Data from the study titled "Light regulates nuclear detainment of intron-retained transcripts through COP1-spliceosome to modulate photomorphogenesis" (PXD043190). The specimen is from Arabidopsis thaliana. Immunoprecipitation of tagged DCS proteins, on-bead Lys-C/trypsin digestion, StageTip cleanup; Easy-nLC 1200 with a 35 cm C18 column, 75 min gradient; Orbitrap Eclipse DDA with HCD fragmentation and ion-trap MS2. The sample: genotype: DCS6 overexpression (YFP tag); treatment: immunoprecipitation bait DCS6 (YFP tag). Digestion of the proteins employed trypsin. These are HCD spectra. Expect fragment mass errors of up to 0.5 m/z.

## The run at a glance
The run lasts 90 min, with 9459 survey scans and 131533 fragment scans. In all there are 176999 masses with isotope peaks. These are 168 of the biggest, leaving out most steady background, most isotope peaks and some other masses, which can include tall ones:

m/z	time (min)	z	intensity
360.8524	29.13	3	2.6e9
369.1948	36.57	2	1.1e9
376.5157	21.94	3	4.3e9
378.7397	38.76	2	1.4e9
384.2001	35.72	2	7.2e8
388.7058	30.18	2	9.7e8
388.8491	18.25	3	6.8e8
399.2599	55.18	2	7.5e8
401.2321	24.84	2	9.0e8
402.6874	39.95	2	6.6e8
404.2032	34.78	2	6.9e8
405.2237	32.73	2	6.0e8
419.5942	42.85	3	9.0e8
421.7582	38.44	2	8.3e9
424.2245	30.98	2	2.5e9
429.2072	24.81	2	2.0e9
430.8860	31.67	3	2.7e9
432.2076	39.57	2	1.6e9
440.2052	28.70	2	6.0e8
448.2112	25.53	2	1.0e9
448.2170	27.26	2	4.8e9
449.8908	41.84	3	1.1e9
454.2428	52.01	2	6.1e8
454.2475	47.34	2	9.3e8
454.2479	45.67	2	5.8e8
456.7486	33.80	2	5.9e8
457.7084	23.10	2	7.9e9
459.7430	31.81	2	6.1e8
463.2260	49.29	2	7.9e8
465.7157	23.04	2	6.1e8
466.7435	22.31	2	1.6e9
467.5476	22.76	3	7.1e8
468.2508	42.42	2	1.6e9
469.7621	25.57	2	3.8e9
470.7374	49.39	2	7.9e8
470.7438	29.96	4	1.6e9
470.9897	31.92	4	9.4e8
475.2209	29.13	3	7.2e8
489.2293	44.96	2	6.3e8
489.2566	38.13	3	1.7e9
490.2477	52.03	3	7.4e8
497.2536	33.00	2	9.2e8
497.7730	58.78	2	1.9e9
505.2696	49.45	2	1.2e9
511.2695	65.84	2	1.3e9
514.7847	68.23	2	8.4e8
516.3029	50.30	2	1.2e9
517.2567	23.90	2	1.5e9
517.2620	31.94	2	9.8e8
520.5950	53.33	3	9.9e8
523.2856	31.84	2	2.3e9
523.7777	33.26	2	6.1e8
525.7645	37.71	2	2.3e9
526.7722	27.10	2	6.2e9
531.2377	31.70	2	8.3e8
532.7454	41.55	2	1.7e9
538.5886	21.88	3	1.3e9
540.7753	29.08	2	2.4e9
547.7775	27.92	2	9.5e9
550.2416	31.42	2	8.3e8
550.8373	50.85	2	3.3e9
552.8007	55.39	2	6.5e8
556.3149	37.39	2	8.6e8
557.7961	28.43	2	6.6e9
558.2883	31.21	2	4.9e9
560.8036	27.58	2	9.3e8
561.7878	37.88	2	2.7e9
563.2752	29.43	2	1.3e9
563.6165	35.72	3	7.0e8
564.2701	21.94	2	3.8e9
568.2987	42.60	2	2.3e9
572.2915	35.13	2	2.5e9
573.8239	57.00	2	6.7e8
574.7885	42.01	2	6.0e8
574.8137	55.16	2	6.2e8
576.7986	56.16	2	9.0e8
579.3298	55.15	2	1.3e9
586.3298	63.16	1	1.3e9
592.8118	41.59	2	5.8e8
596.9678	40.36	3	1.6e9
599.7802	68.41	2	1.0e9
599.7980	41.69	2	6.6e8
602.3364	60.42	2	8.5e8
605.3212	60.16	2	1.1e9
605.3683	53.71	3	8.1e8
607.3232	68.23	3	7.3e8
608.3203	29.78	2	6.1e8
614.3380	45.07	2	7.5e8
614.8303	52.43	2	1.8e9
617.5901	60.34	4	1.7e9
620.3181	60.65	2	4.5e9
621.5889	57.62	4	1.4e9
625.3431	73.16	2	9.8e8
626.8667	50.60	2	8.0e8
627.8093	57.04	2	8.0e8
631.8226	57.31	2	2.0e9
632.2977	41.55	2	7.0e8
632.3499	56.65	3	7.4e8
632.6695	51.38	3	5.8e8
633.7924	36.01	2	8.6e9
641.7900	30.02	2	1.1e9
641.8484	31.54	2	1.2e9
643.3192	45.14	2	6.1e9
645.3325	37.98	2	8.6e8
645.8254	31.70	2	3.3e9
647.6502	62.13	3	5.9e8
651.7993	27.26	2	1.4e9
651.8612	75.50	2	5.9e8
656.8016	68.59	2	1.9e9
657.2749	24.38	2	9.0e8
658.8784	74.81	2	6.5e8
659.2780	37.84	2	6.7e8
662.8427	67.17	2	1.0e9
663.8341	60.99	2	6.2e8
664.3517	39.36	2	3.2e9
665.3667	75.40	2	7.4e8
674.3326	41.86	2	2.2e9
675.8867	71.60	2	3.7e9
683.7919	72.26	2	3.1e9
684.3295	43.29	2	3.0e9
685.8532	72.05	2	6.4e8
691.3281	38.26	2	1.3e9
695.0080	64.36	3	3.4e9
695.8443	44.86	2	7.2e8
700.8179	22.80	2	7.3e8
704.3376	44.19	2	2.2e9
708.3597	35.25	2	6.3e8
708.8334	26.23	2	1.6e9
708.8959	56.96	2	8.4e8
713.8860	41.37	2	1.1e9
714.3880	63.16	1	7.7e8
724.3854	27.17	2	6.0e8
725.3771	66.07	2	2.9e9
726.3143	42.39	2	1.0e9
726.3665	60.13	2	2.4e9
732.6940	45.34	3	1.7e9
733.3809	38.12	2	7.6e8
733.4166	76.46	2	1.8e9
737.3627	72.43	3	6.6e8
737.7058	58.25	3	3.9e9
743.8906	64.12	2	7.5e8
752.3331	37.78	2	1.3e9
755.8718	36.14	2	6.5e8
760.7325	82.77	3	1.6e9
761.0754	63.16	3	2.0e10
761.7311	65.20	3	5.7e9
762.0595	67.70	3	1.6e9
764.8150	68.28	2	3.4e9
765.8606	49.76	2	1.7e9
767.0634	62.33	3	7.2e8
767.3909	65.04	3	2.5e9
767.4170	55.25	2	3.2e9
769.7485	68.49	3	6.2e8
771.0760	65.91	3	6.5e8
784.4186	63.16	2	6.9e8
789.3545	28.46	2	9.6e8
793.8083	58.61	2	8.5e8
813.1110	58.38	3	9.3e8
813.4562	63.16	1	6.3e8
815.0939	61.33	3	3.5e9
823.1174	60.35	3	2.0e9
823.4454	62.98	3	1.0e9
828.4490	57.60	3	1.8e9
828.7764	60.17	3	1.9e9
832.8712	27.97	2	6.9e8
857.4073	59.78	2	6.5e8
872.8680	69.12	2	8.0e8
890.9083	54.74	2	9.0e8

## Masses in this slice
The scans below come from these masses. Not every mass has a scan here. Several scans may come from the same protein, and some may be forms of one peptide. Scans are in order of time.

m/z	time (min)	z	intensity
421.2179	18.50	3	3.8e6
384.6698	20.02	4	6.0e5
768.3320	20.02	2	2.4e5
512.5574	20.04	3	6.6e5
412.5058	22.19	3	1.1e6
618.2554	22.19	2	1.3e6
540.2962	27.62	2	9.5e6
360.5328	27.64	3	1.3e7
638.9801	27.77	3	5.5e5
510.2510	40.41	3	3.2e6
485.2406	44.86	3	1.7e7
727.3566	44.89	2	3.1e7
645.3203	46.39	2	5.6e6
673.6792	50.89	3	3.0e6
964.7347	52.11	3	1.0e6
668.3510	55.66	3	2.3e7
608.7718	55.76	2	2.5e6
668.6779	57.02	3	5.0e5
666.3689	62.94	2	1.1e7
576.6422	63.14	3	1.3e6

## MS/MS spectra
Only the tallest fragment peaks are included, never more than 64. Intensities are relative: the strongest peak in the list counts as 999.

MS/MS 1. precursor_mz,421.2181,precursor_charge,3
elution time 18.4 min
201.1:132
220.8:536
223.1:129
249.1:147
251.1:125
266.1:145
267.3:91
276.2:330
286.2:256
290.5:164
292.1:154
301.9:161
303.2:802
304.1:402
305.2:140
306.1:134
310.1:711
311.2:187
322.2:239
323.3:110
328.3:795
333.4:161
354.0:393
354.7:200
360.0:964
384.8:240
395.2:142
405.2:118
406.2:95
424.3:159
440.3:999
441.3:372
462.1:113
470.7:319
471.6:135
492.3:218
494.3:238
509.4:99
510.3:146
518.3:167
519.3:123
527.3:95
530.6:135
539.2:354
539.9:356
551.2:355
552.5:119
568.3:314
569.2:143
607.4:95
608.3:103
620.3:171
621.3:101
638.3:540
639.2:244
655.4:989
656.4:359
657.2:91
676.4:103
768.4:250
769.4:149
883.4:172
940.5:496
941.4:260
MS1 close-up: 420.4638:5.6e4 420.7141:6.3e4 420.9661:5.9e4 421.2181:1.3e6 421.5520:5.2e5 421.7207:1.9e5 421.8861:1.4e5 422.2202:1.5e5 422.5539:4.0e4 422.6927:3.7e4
Possible identities:
1) ALHGDISQHQR - 99%
From: DEAD-box ATP-dependent RNA helicase 3, chloroplastic (RH3, Q8L7S8)
What each peak is:
303.2 y2
440.3 y3
220.8 y3 2+
568.3 y4
655.4 y5
328.3 y5 2+
768.4 y6
384.8 y6 2+
883.4 y7
940.5 y8
470.7 y8 2+
539.2 y9 2+
360.0 y9 3+
322.2 b3
494.3 b5
607.4 b6
676.4 b7-H2O
441.3 y3 13C
569.2 y4 13C
656.4 y5 13C
769.4 y6 13C
941.4 y8 13C

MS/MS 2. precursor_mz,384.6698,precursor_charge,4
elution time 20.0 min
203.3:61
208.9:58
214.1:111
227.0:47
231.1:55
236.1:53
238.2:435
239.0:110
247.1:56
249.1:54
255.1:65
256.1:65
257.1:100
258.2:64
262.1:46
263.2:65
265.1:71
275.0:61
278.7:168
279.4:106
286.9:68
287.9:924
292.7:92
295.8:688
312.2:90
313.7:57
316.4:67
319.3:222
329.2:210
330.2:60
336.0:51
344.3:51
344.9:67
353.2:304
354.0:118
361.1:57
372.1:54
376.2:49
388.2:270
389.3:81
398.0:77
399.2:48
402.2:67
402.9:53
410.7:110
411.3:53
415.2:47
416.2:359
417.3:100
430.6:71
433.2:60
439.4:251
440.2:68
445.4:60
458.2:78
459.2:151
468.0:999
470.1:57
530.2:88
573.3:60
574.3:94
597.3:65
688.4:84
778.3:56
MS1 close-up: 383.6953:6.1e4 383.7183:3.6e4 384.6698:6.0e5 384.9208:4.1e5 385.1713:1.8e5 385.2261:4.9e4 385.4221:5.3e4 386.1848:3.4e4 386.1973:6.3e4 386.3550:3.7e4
Possible identities:
1) GRDSWGGDDDRGSR - 99%
From: DEAD-box ATP-dependent RNA helicase 3, chloroplastic (RH3, Q8L7S8)
What each peak is:
262.1 y2
319.3 y3
238.2 y4 2+
295.8 y5 2+
353.2 y6 2+
410.7 y7 2+
439.4 y8 2+
468.0 y9 2+
214.1 b2
329.2 b3
388.2 a4
574.3 a5
312.2 b3-NH3 or y9 3+
416.2 b4 or b8 2+
688.4 y6-NH3 or a7

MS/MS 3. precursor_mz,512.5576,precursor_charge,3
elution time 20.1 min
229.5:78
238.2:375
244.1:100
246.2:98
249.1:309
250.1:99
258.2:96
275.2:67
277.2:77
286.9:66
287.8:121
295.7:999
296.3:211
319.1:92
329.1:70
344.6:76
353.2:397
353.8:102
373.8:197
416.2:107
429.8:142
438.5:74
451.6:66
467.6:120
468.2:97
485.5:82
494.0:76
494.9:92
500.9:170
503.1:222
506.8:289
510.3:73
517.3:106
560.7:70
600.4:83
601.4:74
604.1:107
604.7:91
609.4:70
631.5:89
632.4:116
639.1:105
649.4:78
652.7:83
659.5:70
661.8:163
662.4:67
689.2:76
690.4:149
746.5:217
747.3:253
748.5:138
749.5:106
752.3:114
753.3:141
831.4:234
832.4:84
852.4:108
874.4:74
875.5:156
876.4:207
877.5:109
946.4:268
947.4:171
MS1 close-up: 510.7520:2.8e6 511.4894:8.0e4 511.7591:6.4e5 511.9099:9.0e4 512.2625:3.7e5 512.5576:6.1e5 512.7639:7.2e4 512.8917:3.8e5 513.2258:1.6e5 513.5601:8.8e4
The same neutral mass as scan 2, at another charge and at about the same time. Shared peaks include scan 2's b3, y3, y4 2+, y5 2+, y6 2+ and y9 2+.
Possible identities:
1) GRDSWGGDDDRGSR - 99%
From: DEAD-box ATP-dependent RNA helicase 3, chloroplastic (RH3, Q8L7S8)
What each peak is:
319.1 y3
238.2 y4 2+
295.7 y5 2+
353.2 y6 2+
467.6 y9 2+
560.7 y10 2+
604.1 y11 2+
661.8 y12 2+
329.1 b3
659.5 b6
831.4 b8
946.4 b9
609.4 b11 2+
244.1 y2-H2O
600.4 b11-H2O 2+
416.2 b4 or b8 2+
506.8 prec-H2O 3+
832.4 b8 13C
947.4 b9 13C

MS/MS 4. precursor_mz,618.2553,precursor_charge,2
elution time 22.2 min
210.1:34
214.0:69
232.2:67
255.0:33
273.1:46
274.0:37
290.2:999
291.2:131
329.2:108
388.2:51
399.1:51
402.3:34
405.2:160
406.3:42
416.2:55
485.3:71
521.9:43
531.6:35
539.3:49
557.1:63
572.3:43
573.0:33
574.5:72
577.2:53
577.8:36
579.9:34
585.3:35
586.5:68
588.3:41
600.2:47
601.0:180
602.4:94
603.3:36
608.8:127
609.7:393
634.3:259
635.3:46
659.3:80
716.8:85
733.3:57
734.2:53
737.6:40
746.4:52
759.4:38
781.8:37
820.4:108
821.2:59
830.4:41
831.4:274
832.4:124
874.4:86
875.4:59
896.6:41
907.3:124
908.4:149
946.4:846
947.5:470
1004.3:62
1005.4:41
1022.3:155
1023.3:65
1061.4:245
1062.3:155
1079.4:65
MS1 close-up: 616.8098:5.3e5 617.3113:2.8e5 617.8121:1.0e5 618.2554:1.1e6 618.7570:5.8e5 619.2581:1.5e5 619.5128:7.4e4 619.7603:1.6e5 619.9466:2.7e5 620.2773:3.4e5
Relative to scan 3, this peptide measures about 300.15 Da lighter. The peaks in common include that scan's b3, b6, b8 and b9.
Possible identities:
1) GRDSWGGDDDR - 99%
From: DEAD-box ATP-dependent RNA helicase 3, chloroplastic (RH3, Q8L7S8)
What each peak is:
290.2 y2
405.2 y3
577.2 y5
634.3 y6
820.4 y7
907.3 y8
1022.3 y9
214.0 b2
329.2 b3
416.2 b4
602.4 b5
659.3 b6
831.4 b8
946.4 b9
1061.4 b10
273.1 y2-NH3
1004.3 y9-H2O
585.3 b5-NH3
609.7 prec-H2O 2+
406.3 y3 13C
603.3 b5 13C
635.3 y6 13C
821.2 y7 13C
832.4 b8 13C
947.5 b9 13C
1023.3 y9 13C
1062.3 b10 13C

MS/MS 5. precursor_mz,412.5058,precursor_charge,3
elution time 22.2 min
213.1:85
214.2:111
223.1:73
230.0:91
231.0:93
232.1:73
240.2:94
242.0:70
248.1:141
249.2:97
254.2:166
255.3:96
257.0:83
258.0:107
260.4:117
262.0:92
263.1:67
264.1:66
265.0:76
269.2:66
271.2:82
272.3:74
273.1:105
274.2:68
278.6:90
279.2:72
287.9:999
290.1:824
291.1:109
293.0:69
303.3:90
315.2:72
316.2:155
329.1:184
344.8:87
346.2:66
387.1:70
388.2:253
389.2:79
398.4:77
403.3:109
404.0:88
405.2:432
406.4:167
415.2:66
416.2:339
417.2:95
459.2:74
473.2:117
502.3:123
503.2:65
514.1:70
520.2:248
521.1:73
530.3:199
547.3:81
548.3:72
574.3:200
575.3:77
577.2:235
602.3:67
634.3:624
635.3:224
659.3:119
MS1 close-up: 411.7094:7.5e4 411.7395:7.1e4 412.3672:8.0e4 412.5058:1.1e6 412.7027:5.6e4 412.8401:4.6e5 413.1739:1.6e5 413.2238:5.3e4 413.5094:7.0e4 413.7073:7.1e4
The same neutral mass as scan 4, at another charge and at about the same time. Recurring here: scan 4's b2, b3, b5, b6, y2, y3, y5 and y6.
Possible identities:
1) GRDSWGGDDDR - 99%
From: DEAD-box ATP-dependent RNA helicase 3, chloroplastic (RH3, Q8L7S8)
What each peak is:
290.1 y2
405.2 y3
520.2 y4
577.2 y5
634.3 y6
214.2 b2
329.1 b3
602.3 b5
659.3 b6
273.1 y2-NH3
416.2 b4 or b8 2+
406.4 y3 13C
521.1 y4 13C
635.3 y6 13C

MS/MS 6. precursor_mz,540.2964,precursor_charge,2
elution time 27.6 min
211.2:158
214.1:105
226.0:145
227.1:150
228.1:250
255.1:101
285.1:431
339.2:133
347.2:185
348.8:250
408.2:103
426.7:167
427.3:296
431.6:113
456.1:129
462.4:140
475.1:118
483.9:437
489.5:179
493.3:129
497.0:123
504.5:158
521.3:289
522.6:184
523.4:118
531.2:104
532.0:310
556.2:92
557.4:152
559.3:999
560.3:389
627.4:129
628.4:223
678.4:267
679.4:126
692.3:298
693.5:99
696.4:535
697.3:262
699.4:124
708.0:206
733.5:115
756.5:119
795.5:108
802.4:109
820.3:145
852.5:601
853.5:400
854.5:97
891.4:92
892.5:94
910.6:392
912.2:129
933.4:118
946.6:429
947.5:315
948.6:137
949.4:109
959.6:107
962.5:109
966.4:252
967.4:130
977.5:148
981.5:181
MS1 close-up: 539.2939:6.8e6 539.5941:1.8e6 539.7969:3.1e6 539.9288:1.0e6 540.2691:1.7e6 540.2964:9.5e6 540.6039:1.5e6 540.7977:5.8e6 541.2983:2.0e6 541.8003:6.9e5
Possible identities:
1) LNGVHPDSIK - 99%
From: DEAD-box ATP-dependent RNA helicase 3, chloroplastic (RH3, Q8L7S8)
What each peak is:
347.2 y3
462.4 y4
559.3 y5
696.4 y6
348.8 y6 2+
795.5 y7
852.5 y8
966.4 y9
483.9 y9 2+
228.1 b2
285.1 b3
521.3 b5
733.5 b7
820.3 b8
933.4 b9
678.4 y6-H2O
211.2 b2-NH3
802.4 b8-H2O
560.3 y5 13C
697.3 y6 13C
853.5 y8 13C
967.4 y9 13C

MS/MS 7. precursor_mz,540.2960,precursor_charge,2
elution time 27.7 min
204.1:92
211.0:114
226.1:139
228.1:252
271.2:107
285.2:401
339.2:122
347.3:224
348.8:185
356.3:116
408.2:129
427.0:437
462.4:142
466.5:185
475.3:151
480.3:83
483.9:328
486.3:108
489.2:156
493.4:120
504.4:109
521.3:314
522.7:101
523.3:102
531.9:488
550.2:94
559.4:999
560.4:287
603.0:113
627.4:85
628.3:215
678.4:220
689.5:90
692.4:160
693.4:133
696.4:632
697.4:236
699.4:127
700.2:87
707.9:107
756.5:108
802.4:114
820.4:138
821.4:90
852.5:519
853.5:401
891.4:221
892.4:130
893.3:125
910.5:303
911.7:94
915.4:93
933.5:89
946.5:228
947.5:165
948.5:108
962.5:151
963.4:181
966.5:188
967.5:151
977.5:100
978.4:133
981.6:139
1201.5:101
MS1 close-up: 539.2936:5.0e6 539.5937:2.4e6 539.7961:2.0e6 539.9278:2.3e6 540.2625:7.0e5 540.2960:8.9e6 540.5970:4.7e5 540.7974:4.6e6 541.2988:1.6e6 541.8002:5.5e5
Same precursor as scan 6 and at about the same time. Shared peaks include scan 6's y3, y4, y5, y6, y6 2+, y8, y9 and y9 2+.
Possible identities:
1) LNGVHPDSIK - 99%
From: DEAD-box ATP-dependent RNA helicase 3, chloroplastic (RH3, Q8L7S8)
What each peak is:
347.3 y3
462.4 y4
559.4 y5
696.4 y6
348.8 y6 2+
852.5 y8
427.0 y8 2+
966.5 y9
483.9 y9 2+
228.1 b2
285.2 b3
521.3 b5
820.4 b8
933.5 b9
678.4 y6-H2O
802.4 b8-H2O
915.4 b9-H2O
356.3 a4
560.4 y5 13C
697.4 y6 13C
821.4 b8 13C

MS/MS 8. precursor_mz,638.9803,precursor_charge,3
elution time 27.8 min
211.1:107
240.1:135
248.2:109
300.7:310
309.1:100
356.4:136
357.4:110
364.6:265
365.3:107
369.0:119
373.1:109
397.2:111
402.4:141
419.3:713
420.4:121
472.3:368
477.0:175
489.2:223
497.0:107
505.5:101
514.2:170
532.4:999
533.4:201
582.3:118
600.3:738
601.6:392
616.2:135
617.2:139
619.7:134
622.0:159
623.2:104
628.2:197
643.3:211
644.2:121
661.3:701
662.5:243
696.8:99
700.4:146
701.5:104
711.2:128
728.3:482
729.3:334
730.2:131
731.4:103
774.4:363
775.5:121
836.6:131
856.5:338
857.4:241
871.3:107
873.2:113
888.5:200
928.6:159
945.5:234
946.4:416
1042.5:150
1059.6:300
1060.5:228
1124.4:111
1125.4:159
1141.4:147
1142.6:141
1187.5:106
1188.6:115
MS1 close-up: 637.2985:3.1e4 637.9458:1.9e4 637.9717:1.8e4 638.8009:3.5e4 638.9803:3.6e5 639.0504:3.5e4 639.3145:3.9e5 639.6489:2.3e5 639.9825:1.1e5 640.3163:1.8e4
Possible identities:
1) ARDEQQQNGNLELGNTK - 99%
From: CMP-sialic acid transporter 3 (UTR6, Q9C5H6)
What each peak is:
248.2 y2
419.3 y4
532.4 y5
661.3 y6
774.4 y7
888.5 y8
945.5 y9
1059.6 y10
472.3 b4
600.3 b5
300.7 b5 2+
728.3 b6
856.5 b7
514.2 b9 2+
1141.4 b10
628.2 b11 2+
1042.5 y10-NH3
582.3 b5-H2O
700.4 a6
420.4 y4 13C
533.4 y5 13C
662.5 y6 13C
775.5 y7 13C
857.4 b7 13C
1060.5 y10 13C

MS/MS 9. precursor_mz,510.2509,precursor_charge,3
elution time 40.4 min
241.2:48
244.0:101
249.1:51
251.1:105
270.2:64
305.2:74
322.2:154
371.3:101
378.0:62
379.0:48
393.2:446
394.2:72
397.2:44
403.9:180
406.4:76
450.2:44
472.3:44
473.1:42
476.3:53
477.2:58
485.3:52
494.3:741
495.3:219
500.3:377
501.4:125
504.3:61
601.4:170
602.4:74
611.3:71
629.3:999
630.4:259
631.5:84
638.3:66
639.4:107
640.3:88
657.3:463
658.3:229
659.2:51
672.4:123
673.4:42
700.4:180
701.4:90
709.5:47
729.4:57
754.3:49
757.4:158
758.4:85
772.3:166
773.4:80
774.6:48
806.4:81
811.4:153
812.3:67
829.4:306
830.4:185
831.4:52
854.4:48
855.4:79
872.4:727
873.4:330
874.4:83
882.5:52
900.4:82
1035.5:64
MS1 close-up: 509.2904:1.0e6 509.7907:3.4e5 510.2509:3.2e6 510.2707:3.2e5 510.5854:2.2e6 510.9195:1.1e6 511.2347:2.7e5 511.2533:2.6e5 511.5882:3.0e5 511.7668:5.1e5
Possible identities:
1) RLTEEAGDYTAFR - 99%
From: DEAD-box ATP-dependent RNA helicase 3, chloroplastic (RH3, Q8L7S8)
What each peak is:
322.2 y2
393.2 y3
494.3 y4
657.3 y5
772.3 y6
829.4 y7
900.4 y8
270.2 b2
371.3 b3
500.3 b4
251.1 b4 2+
629.3 b5
700.4 b6
757.4 b7
872.4 b8
1035.5 b9
305.2 y2-NH3
476.3 y4-H2O
477.2 y4-NH3
639.4 y5-H2O
811.4 y7-H2O
611.3 b5-H2O
854.4 b8-H2O
855.4 b8-NH3
472.3 a4
601.4 a5
394.2 y3 13C
495.3 y4 13C
501.4 b4 13C
658.3 y5 13C
701.4 b6 13C
758.4 b7 13C
773.4 y6 13C
812.3 y7-H2O 13C
830.4 y7 13C
873.4 b8 13C

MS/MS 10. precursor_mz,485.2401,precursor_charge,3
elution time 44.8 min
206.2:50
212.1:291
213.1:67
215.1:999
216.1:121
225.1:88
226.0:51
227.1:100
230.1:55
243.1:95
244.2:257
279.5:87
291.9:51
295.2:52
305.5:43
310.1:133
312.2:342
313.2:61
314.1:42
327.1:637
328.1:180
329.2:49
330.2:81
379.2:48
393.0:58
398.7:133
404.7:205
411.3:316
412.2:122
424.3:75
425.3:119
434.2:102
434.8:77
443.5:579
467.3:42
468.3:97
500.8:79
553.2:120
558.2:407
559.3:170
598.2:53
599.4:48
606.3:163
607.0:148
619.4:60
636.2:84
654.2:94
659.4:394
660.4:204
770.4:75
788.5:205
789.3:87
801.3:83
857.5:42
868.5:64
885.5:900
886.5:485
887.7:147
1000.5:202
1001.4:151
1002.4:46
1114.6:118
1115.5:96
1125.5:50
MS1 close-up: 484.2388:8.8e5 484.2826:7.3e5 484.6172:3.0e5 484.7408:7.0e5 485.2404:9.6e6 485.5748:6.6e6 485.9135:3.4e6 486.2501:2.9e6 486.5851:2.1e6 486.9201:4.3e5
Possible identities:
1) ELPNDPETFVHR - 99%
From: DEAD-box ATP-dependent RNA helicase 3, chloroplastic (RH3, Q8L7S8)
What each peak is:
312.2 y2
411.3 y3
206.2 y3 2+
558.2 y4
659.4 y5
330.2 y5 2+
788.5 y6
885.5 y7
443.5 y7 2+
1000.5 y8
500.8 y8 2+
1114.6 y9
606.3 y10 2+
404.7 y10 3+
243.1 b2
295.2 y2-NH3
770.4 y6-H2O
225.1 b2-H2O
1125.5 b10-NH3
215.1 a2
412.2 y3 13C
559.3 y4 13C
660.4 y5 13C
789.3 y6 13C
886.5 y7 13C
1001.4 y8 13C
1115.5 y9 13C

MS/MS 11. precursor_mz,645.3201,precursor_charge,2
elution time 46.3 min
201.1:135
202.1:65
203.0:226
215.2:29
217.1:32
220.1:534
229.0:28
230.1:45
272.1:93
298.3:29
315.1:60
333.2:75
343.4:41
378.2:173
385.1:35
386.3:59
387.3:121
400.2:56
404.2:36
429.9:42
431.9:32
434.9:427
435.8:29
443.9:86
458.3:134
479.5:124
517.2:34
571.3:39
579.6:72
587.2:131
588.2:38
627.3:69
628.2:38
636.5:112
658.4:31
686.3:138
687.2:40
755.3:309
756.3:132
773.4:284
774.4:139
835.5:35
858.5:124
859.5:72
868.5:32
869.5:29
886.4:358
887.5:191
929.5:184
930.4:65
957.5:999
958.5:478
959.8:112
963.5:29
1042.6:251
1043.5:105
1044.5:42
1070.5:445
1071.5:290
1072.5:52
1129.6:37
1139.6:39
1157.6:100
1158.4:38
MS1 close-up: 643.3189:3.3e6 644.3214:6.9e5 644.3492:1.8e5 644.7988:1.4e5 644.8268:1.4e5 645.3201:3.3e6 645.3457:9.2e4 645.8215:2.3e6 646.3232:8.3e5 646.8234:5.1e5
Possible identities:
1) RDADEVSLALSN - 99%
From: DEAD-box ATP-dependent RNA helicase 3, chloroplastic (RH3, Q8L7S8)
What each peak is:
220.1 y2
333.2 y3
404.2 y4
517.2 y5
272.1 b2
458.3 b4
587.2 b5
686.3 b6
773.4 b7
886.4 b8
443.9 b8 2+
957.5 b9
479.5 b9 2+
1070.5 b10
1157.6 b11
203.0 y2-NH3
386.3 y4-H2O
755.3 b7-H2O
868.5 b8-H2O
434.9 b8-H2O 2+
1139.6 b11-H2O
658.4 a6
858.5 a8
1042.6 a10
1129.6 a11
387.3 y4-NH3 or b7 2+
929.5 y9-H2O or a9
636.5 prec-H2O 2+
588.2 b5 13C
687.2 b6 13C
774.4 b7 13C
887.5 b8 13C
958.5 b9 13C
1071.5 b10 13C
1158.4 b11 13C

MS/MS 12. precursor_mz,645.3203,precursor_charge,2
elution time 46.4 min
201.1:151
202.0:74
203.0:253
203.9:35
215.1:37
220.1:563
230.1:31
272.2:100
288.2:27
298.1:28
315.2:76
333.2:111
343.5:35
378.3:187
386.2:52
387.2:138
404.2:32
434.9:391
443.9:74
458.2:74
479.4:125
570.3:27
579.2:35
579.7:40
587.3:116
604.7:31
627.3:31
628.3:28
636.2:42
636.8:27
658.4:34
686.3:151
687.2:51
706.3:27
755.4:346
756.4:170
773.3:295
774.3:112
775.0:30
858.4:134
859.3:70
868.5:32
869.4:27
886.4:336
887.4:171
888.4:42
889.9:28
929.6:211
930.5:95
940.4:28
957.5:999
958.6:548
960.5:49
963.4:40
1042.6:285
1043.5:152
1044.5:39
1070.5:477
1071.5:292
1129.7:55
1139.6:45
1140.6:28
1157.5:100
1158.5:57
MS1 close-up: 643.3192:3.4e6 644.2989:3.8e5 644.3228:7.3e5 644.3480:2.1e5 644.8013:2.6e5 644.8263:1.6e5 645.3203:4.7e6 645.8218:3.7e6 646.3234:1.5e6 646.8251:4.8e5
Same precursor as scan 11 and at about the same time. Shared peaks include scan 11's b8, b9, b9 2+, b10, b11, y2, y3 and y4.
Possible identities:
1) RDADEVSLALSN - 99%
From: DEAD-box ATP-dependent RNA helicase 3, chloroplastic (RH3, Q8L7S8)
What each peak is:
220.1 y2
333.2 y3
404.2 y4
272.2 b2
458.2 b4
587.3 b5
686.3 b6
773.3 b7
886.4 b8
957.5 b9
479.4 b9 2+
1070.5 b10
1157.5 b11
386.2 y4-H2O
570.3 b5-NH3
755.4 b7-H2O
868.5 b8-H2O
434.9 b8-H2O 2+
940.4 b9-NH3
1139.6 b11-H2O
658.4 a6
858.4 a8
1042.6 a10
1129.7 a11
387.2 y4-NH3 or b7 2+
929.6 y9-H2O or a9
687.2 b6 13C
756.4 b7-H2O 13C
774.3 b7 13C
887.4 b8 13C
958.6 b9 13C
1071.5 b10 13C
1158.5 b11 13C

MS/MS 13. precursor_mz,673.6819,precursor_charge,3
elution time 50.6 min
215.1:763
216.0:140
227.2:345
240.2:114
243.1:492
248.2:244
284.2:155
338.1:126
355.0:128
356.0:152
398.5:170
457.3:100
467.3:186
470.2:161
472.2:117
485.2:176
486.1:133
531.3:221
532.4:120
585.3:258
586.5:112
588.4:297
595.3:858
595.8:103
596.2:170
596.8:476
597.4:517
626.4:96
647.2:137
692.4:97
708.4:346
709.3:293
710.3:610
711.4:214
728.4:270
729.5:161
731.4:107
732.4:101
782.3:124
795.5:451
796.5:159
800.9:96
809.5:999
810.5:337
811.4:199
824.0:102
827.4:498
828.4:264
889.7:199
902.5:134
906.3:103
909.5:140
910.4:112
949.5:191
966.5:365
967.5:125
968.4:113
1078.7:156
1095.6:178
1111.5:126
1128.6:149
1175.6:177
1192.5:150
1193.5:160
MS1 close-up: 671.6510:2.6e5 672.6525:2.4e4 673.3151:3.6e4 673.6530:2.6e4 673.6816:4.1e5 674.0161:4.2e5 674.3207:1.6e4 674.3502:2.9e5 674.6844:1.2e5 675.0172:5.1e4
Possible identities:
1) ELLEKDVPEGNSLSM[Oxidation]ITK - 99%
From: DEAD-box ATP-dependent RNA helicase 3, chloroplastic (RH3, Q8L7S8)
What each peak is:
248.2 y2
595.3 y5
708.4 y6
795.5 y7
909.5 y8
966.5 y9
1095.6 y10
1192.5 y11
596.8 y11 2+
243.1 b2
485.2 b4
728.4 b6
827.4 b7
949.5 y9-NH3
1175.6 y11-NH3
467.3 b4-H2O
710.3 b6-H2O
809.5 b7-H2O
215.1 a2
711.4 b6-H2O 13C
729.5 b6 13C
796.5 y7 13C
810.5 b7-H2O 13C
828.4 b7 13C
967.5 y9 13C

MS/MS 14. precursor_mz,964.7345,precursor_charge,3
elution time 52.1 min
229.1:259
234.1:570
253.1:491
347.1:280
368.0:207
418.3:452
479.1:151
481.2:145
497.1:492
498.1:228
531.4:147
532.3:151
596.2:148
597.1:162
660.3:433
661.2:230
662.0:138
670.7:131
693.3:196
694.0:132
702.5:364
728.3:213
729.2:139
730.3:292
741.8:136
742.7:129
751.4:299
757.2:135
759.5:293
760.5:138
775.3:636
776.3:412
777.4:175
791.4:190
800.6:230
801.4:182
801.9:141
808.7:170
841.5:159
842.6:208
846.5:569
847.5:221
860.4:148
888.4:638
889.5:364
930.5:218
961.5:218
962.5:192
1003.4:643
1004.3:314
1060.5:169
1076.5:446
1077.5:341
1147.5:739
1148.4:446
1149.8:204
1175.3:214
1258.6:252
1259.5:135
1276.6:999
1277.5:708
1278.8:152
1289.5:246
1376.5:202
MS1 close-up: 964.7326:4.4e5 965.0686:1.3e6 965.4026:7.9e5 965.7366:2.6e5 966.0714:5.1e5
Possible identities:
1) DHDEYDLDGDNNNVEADDGEELAISK - 99%
From: DEAD-box ATP-dependent RNA helicase 3, chloroplastic (RH3, Q8L7S8)
What each peak is:
234.1 y2
347.1 y3
418.3 y4
531.4 y5
846.5 y8
961.5 y9
481.2 y9 2+
1076.5 y10
1147.5 y11
1276.6 y12
253.1 b2
368.0 b3
497.1 b4
660.3 b5
775.3 b6
888.4 b7
1003.4 b8
1060.5 b9
1175.3 b10
1289.5 b11
702.5 b12 2+
759.5 b13 2+
808.7 b14 2+
1258.6 y12-H2O
479.1 b4-H2O
757.2 b6-H2O
661.2 b5 13C
776.3 b6 13C
847.5 y8 13C
889.5 b7 13C
1004.3 b8 13C
1077.5 y10 13C
1148.4 y11 13C
1259.5 y12-H2O 13C
1277.5 y12 13C

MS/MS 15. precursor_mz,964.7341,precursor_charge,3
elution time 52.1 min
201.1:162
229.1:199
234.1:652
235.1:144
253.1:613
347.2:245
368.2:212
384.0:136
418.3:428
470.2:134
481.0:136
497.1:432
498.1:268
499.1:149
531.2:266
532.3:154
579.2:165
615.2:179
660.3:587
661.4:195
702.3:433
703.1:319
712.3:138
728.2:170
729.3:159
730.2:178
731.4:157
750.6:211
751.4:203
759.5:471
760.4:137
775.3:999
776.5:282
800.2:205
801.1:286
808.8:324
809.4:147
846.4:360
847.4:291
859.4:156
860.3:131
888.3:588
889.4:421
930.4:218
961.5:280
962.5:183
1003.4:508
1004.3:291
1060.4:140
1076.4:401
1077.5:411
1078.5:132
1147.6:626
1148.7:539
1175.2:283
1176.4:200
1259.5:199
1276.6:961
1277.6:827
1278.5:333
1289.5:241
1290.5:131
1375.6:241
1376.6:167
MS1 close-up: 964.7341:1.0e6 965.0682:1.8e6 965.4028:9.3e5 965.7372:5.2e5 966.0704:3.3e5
Same precursor as scan 14 and at about the same time. The peaks in common include scan 14's y3, y4, y5, y8, y9, y10, y11 and y12.
Possible identities:
1) DHDEYDLDGDNNNVEADDGEELAISK - 99%
From: DEAD-box ATP-dependent RNA helicase 3, chloroplastic (RH3, Q8L7S8)
What each peak is:
234.1 y2
347.2 y3
418.3 y4
531.2 y5
660.3 y6
846.4 y8
961.5 y9
1076.4 y10
1147.6 y11
1276.6 y12
1375.6 y13
859.4 y16 2+
253.1 b2
368.2 b3
497.1 b4
775.3 b6
888.3 b7
1003.4 b8
1060.4 b9
1289.5 b11
702.3 b12 2+
759.5 b13 2+
808.8 b14 2+
1259.5 y12-NH3
661.4 y6 13C
776.5 b6 13C
889.4 b7 13C
962.5 y9 13C
1004.3 b8 13C
1148.7 y11 13C
1277.6 y12 13C
1290.5 b11 13C
1376.6 y13 13C

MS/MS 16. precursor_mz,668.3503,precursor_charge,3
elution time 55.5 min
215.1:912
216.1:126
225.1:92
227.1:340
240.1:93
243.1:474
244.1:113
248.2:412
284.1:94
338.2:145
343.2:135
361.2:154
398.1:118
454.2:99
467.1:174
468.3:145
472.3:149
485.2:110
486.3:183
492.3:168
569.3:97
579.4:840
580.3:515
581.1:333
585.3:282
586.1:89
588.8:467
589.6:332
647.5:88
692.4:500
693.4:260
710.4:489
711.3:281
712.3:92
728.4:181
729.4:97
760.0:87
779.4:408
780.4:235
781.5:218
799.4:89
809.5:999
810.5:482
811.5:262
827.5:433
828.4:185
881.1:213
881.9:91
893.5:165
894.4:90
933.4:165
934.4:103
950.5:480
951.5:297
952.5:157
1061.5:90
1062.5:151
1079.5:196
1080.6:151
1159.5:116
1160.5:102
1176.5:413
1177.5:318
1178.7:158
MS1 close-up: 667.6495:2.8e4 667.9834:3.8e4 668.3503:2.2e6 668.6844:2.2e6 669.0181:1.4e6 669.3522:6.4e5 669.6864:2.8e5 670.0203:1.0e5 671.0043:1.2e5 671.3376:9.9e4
Relative to scan 13, this peptide measures about 15.99 Da lighter. Shared peaks include scan 13's b2, b4, b6, b7 and y2. Moved by the same mass: that scan's y5 to 579.4, y6 to 692.4, y7 to 779.4, y8 to 893.5, y9 to 950.5.
Possible identities:
1) ELLEKDVPEGNSLSMITK - 99%
From: DEAD-box ATP-dependent RNA helicase 3, chloroplastic (RH3, Q8L7S8)
What each peak is:
248.2 y2
361.2 y3
492.3 y4
579.4 y5
692.4 y6
779.4 y7
893.5 y8
950.5 y9
1079.5 y10
1176.5 y11
588.8 y11 2+
760.0 y14 2+
881.1 y16 2+
243.1 b2
485.2 b4
728.4 b6
827.5 b7
343.2 y3-H2O
933.4 y9-NH3
1061.5 y10-H2O
1062.5 y10-NH3
1159.5 y11-NH3
225.1 b2-H2O
338.2 b3-H2O
710.4 b6-H2O
809.5 b7-H2O
647.5 b12-H2O 2+
215.1 a2
693.4 y6 13C
729.4 b6 13C
780.4 y7 13C
810.5 b7-H2O 13C
828.4 b7 13C
894.4 y8 13C
934.4 y9-NH3 13C
951.5 y9 13C
1080.6 y10 13C
1160.5 y11-NH3 13C
1177.5 y11 13C

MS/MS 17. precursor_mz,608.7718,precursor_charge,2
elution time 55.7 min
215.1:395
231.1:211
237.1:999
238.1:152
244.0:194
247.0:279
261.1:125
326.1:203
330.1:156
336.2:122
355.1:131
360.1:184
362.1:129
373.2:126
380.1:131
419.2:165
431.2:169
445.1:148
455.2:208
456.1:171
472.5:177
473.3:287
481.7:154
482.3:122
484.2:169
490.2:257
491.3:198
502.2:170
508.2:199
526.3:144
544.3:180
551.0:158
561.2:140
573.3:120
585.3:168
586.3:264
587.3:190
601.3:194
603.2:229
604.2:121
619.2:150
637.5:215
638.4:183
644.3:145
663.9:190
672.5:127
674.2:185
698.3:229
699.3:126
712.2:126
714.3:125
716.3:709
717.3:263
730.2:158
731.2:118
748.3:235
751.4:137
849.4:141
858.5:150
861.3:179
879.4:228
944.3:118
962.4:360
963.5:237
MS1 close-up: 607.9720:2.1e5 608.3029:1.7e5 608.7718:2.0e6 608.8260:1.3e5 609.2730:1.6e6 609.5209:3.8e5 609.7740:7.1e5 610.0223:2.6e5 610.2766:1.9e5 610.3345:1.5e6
Possible identities:
1) LTEEAGDYTAF - 99%
From: DEAD-box ATP-dependent RNA helicase 3, chloroplastic (RH3, Q8L7S8)
What each peak is:
237.1 y2
215.1 b2
473.3 b4
544.3 b5
601.3 b6
716.3 b7
879.4 b8
326.1 b3-H2O
455.2 b4-H2O
526.3 b5-H2O
698.3 b7-H2O
962.4 b9-H2O
699.3 b7-H2O 13C
717.3 b7 13C
963.5 b9-H2O 13C

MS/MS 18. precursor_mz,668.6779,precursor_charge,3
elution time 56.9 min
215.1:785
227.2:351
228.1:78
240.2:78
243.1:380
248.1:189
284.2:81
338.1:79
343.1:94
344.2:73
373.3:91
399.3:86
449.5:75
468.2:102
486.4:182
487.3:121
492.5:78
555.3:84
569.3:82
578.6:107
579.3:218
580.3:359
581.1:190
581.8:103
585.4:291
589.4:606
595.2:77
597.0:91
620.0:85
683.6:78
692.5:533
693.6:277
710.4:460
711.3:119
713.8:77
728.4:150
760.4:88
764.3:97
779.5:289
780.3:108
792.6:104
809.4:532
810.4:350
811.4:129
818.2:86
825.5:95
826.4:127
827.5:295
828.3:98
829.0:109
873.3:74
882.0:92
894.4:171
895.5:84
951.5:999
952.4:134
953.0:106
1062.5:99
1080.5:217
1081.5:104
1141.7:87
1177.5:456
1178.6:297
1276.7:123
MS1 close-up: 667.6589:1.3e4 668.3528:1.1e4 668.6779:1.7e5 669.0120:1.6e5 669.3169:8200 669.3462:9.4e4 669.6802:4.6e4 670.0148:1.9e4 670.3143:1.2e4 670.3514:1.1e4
Against scan 16, this peptide measures about 0.98 Da heavier. Shared peaks include that scan's b2, b6, b7, y2, y5, y6, y7 and y14 2+.
Possible identities:
1) ELLEKDVPEGN[Deamidated]SLSMITK - 98%
From: DEAD-box ATP-dependent RNA helicase 3, chloroplastic (RH3, Q8L7S8)
What each peak is:
248.1 y2
579.3 y5
692.5 y6
779.5 y7
894.4 y8
951.5 y9
1080.5 y10
1177.5 y11
589.4 y11 2+
1276.7 y12
760.4 y14 2+
243.1 b2
728.4 b6
827.5 b7
713.8 b13 2+
1062.5 y10-H2O
580.3 y11-H2O 2+
338.1 b3-H2O
595.2 b5-H2O
710.4 b6-H2O
809.4 b7-H2O
215.1 a2
693.6 y6 13C
810.4 b7-H2O 13C
828.3 b7 13C
895.5 y8 13C
952.4 y9 13C
1081.5 y10 13C
1178.6 y11 13C

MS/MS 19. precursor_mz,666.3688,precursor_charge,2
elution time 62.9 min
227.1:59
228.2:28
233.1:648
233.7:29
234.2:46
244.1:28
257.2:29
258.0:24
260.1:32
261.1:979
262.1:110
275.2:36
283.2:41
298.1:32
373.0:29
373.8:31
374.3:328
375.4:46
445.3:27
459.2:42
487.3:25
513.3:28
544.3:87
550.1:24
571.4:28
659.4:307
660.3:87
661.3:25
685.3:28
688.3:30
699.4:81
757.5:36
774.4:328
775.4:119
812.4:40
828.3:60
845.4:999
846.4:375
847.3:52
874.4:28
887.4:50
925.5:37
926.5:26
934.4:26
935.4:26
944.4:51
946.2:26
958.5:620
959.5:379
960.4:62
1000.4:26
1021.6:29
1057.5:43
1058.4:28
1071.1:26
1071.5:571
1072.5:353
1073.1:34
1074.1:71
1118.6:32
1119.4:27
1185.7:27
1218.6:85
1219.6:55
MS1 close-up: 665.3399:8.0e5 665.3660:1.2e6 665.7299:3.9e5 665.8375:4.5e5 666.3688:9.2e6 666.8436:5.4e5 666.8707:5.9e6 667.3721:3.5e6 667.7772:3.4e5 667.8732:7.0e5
Possible identities:
1) IFLIADDRIQGA - 99%
From: DEAD-box ATP-dependent RNA helicase 3, chloroplastic (RH3, Q8L7S8)
What each peak is:
275.2 y3
544.3 y5
659.4 y6
774.4 y7
845.4 y8
958.5 y9
1071.5 y10
1218.6 y11
261.1 b2
374.3 b3
487.3 b4
944.4 b8
1057.5 b9
1185.7 b10
257.2 y3-H2O
828.3 y8-NH3
233.1 a2
375.4 b3 13C
660.3 y6 13C
775.4 y7 13C
846.4 y8 13C
959.5 y9 13C
1058.4 b9 13C
1072.5 y10 13C
1219.6 y11 13C

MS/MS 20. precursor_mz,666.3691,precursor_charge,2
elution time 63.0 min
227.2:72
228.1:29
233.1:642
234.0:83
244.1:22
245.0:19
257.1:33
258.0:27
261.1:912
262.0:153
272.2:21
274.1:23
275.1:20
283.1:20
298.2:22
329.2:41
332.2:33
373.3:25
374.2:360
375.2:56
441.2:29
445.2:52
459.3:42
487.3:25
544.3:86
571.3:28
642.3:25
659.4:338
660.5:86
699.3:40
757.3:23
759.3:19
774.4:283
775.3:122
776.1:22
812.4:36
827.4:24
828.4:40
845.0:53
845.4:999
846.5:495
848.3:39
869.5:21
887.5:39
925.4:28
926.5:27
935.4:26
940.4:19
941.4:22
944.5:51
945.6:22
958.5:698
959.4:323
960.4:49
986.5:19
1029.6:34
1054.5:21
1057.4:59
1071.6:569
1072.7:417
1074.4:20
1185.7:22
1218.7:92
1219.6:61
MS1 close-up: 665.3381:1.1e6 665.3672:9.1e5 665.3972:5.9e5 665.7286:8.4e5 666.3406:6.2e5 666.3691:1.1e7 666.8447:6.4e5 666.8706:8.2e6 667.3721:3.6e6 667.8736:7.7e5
The same precursor as scan 19 and at about the same time. The peaks in common include that scan's y3, y5, y6, y7, y8, y9, y10 and y11.
Possible identities:
1) IFLIADDRIQGA - 99%
From: DEAD-box ATP-dependent RNA helicase 3, chloroplastic (RH3, Q8L7S8)
What each peak is:
275.1 y3
544.3 y5
659.4 y6
774.4 y7
845.4 y8
958.5 y9
1071.6 y10
1218.7 y11
261.1 b2
374.2 b3
487.3 b4
944.5 b8
1057.4 b9
1185.7 b10
257.1 y3-H2O
642.3 y6-NH3
757.3 y7-NH3
827.4 y8-H2O
828.4 y8-NH3
940.4 y9-H2O
941.4 y9-NH3
1054.5 y10-NH3
233.1 a2
459.3 a4
1029.6 a9
375.2 b3 13C
660.5 y6 13C
775.3 y7 13C
846.5 y8 13C
945.6 b8 13C
959.4 y9 13C
1072.7 y10 13C
1219.6 y11 13C

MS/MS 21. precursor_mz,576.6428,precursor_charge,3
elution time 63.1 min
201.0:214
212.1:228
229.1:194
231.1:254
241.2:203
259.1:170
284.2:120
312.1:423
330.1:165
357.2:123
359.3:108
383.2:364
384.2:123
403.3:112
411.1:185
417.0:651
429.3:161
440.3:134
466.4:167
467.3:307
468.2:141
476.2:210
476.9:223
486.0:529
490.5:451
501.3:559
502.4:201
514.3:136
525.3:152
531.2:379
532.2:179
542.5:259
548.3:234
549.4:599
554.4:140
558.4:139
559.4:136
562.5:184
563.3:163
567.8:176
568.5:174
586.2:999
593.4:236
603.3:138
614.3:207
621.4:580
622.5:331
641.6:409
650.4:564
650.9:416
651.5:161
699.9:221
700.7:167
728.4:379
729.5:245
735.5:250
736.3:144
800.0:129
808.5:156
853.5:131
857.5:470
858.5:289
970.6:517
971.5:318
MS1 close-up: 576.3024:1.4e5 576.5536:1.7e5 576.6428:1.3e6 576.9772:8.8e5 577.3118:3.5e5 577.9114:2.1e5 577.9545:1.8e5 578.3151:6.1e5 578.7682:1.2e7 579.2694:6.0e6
Possible identities:
1) EEAVESILENLPTKR - 99%
From: DEAD-box ATP-dependent RNA helicase 3, chloroplastic (RH3, Q8L7S8)
What each peak is:
501.3 y4
728.4 y6
857.5 y7
970.6 y8
486.0 y8 2+
542.5 y9 2+
586.2 y10 2+
650.4 y11 2+
699.9 y12 2+
467.3 y12 3+
735.5 y13 2+
800.0 y14 2+
259.1 b2
330.1 b3
241.2 b2-H2O
312.1 b3-H2O
411.1 b4-H2O
231.1 a2
429.3 b4 or y7 2+
614.3 y5 or b11 2+
502.4 y4 13C
858.5 y7 13C
971.5 y8 13C

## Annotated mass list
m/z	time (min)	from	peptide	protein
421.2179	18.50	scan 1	ALHGDISQHQR	RH3
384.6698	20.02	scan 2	GRDSWGGDDDRGSR	RH3
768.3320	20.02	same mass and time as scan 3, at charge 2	GRDSWGGDDDRGSR	RH3
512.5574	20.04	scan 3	GRDSWGGDDDRGSR	RH3
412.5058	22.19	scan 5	GRDSWGGDDDR	RH3
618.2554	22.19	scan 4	GRDSWGGDDDR	RH3
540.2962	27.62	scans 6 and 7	LNGVHPDSIK	RH3
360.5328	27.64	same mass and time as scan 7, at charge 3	LNGVHPDSIK	RH3
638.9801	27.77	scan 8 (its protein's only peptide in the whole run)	ARDEQQQNGNLELGNTK	UTR6 (rests on one peptide)
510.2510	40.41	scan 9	RLTEEAGDYTAFR	RH3
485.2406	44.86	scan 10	ELPNDPETFVHR	RH3
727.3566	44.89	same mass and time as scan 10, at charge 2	ELPNDPETFVHR	RH3
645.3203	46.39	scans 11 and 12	RDADEVSLALSN	RH3
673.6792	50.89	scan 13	ELLEKDVPEGNSLSM[Oxidation]ITK	RH3
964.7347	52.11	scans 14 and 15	DHDEYDLDGDNNNVEADDGEELAISK	RH3
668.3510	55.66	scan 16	ELLEKDVPEGNSLSMITK	RH3
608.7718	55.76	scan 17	LTEEAGDYTAF	RH3
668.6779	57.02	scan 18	ELLEKDVPEGN[Deamidated]SLSMITK	RH3
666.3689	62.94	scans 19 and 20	IFLIADDRIQGA	RH3
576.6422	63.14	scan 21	EEAVESILENLPTKR	RH3

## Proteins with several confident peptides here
- Scans 1, 2, 3, 4, 5, 6, 7, 9, 10, 11, 12, 13, 14, 15, 16, 17, 18, 19, 20 and 21: 12 peptides of DEAD-box ATP-dependent RNA helicase 3, chloroplastic (RH3, Q8L7S8). These scans cover residues 81-106, 163-175, 270-284, 362-373, 379-389, 426-437, 496-505, 588-599, 610-627 and 670-683 of its 748 residues.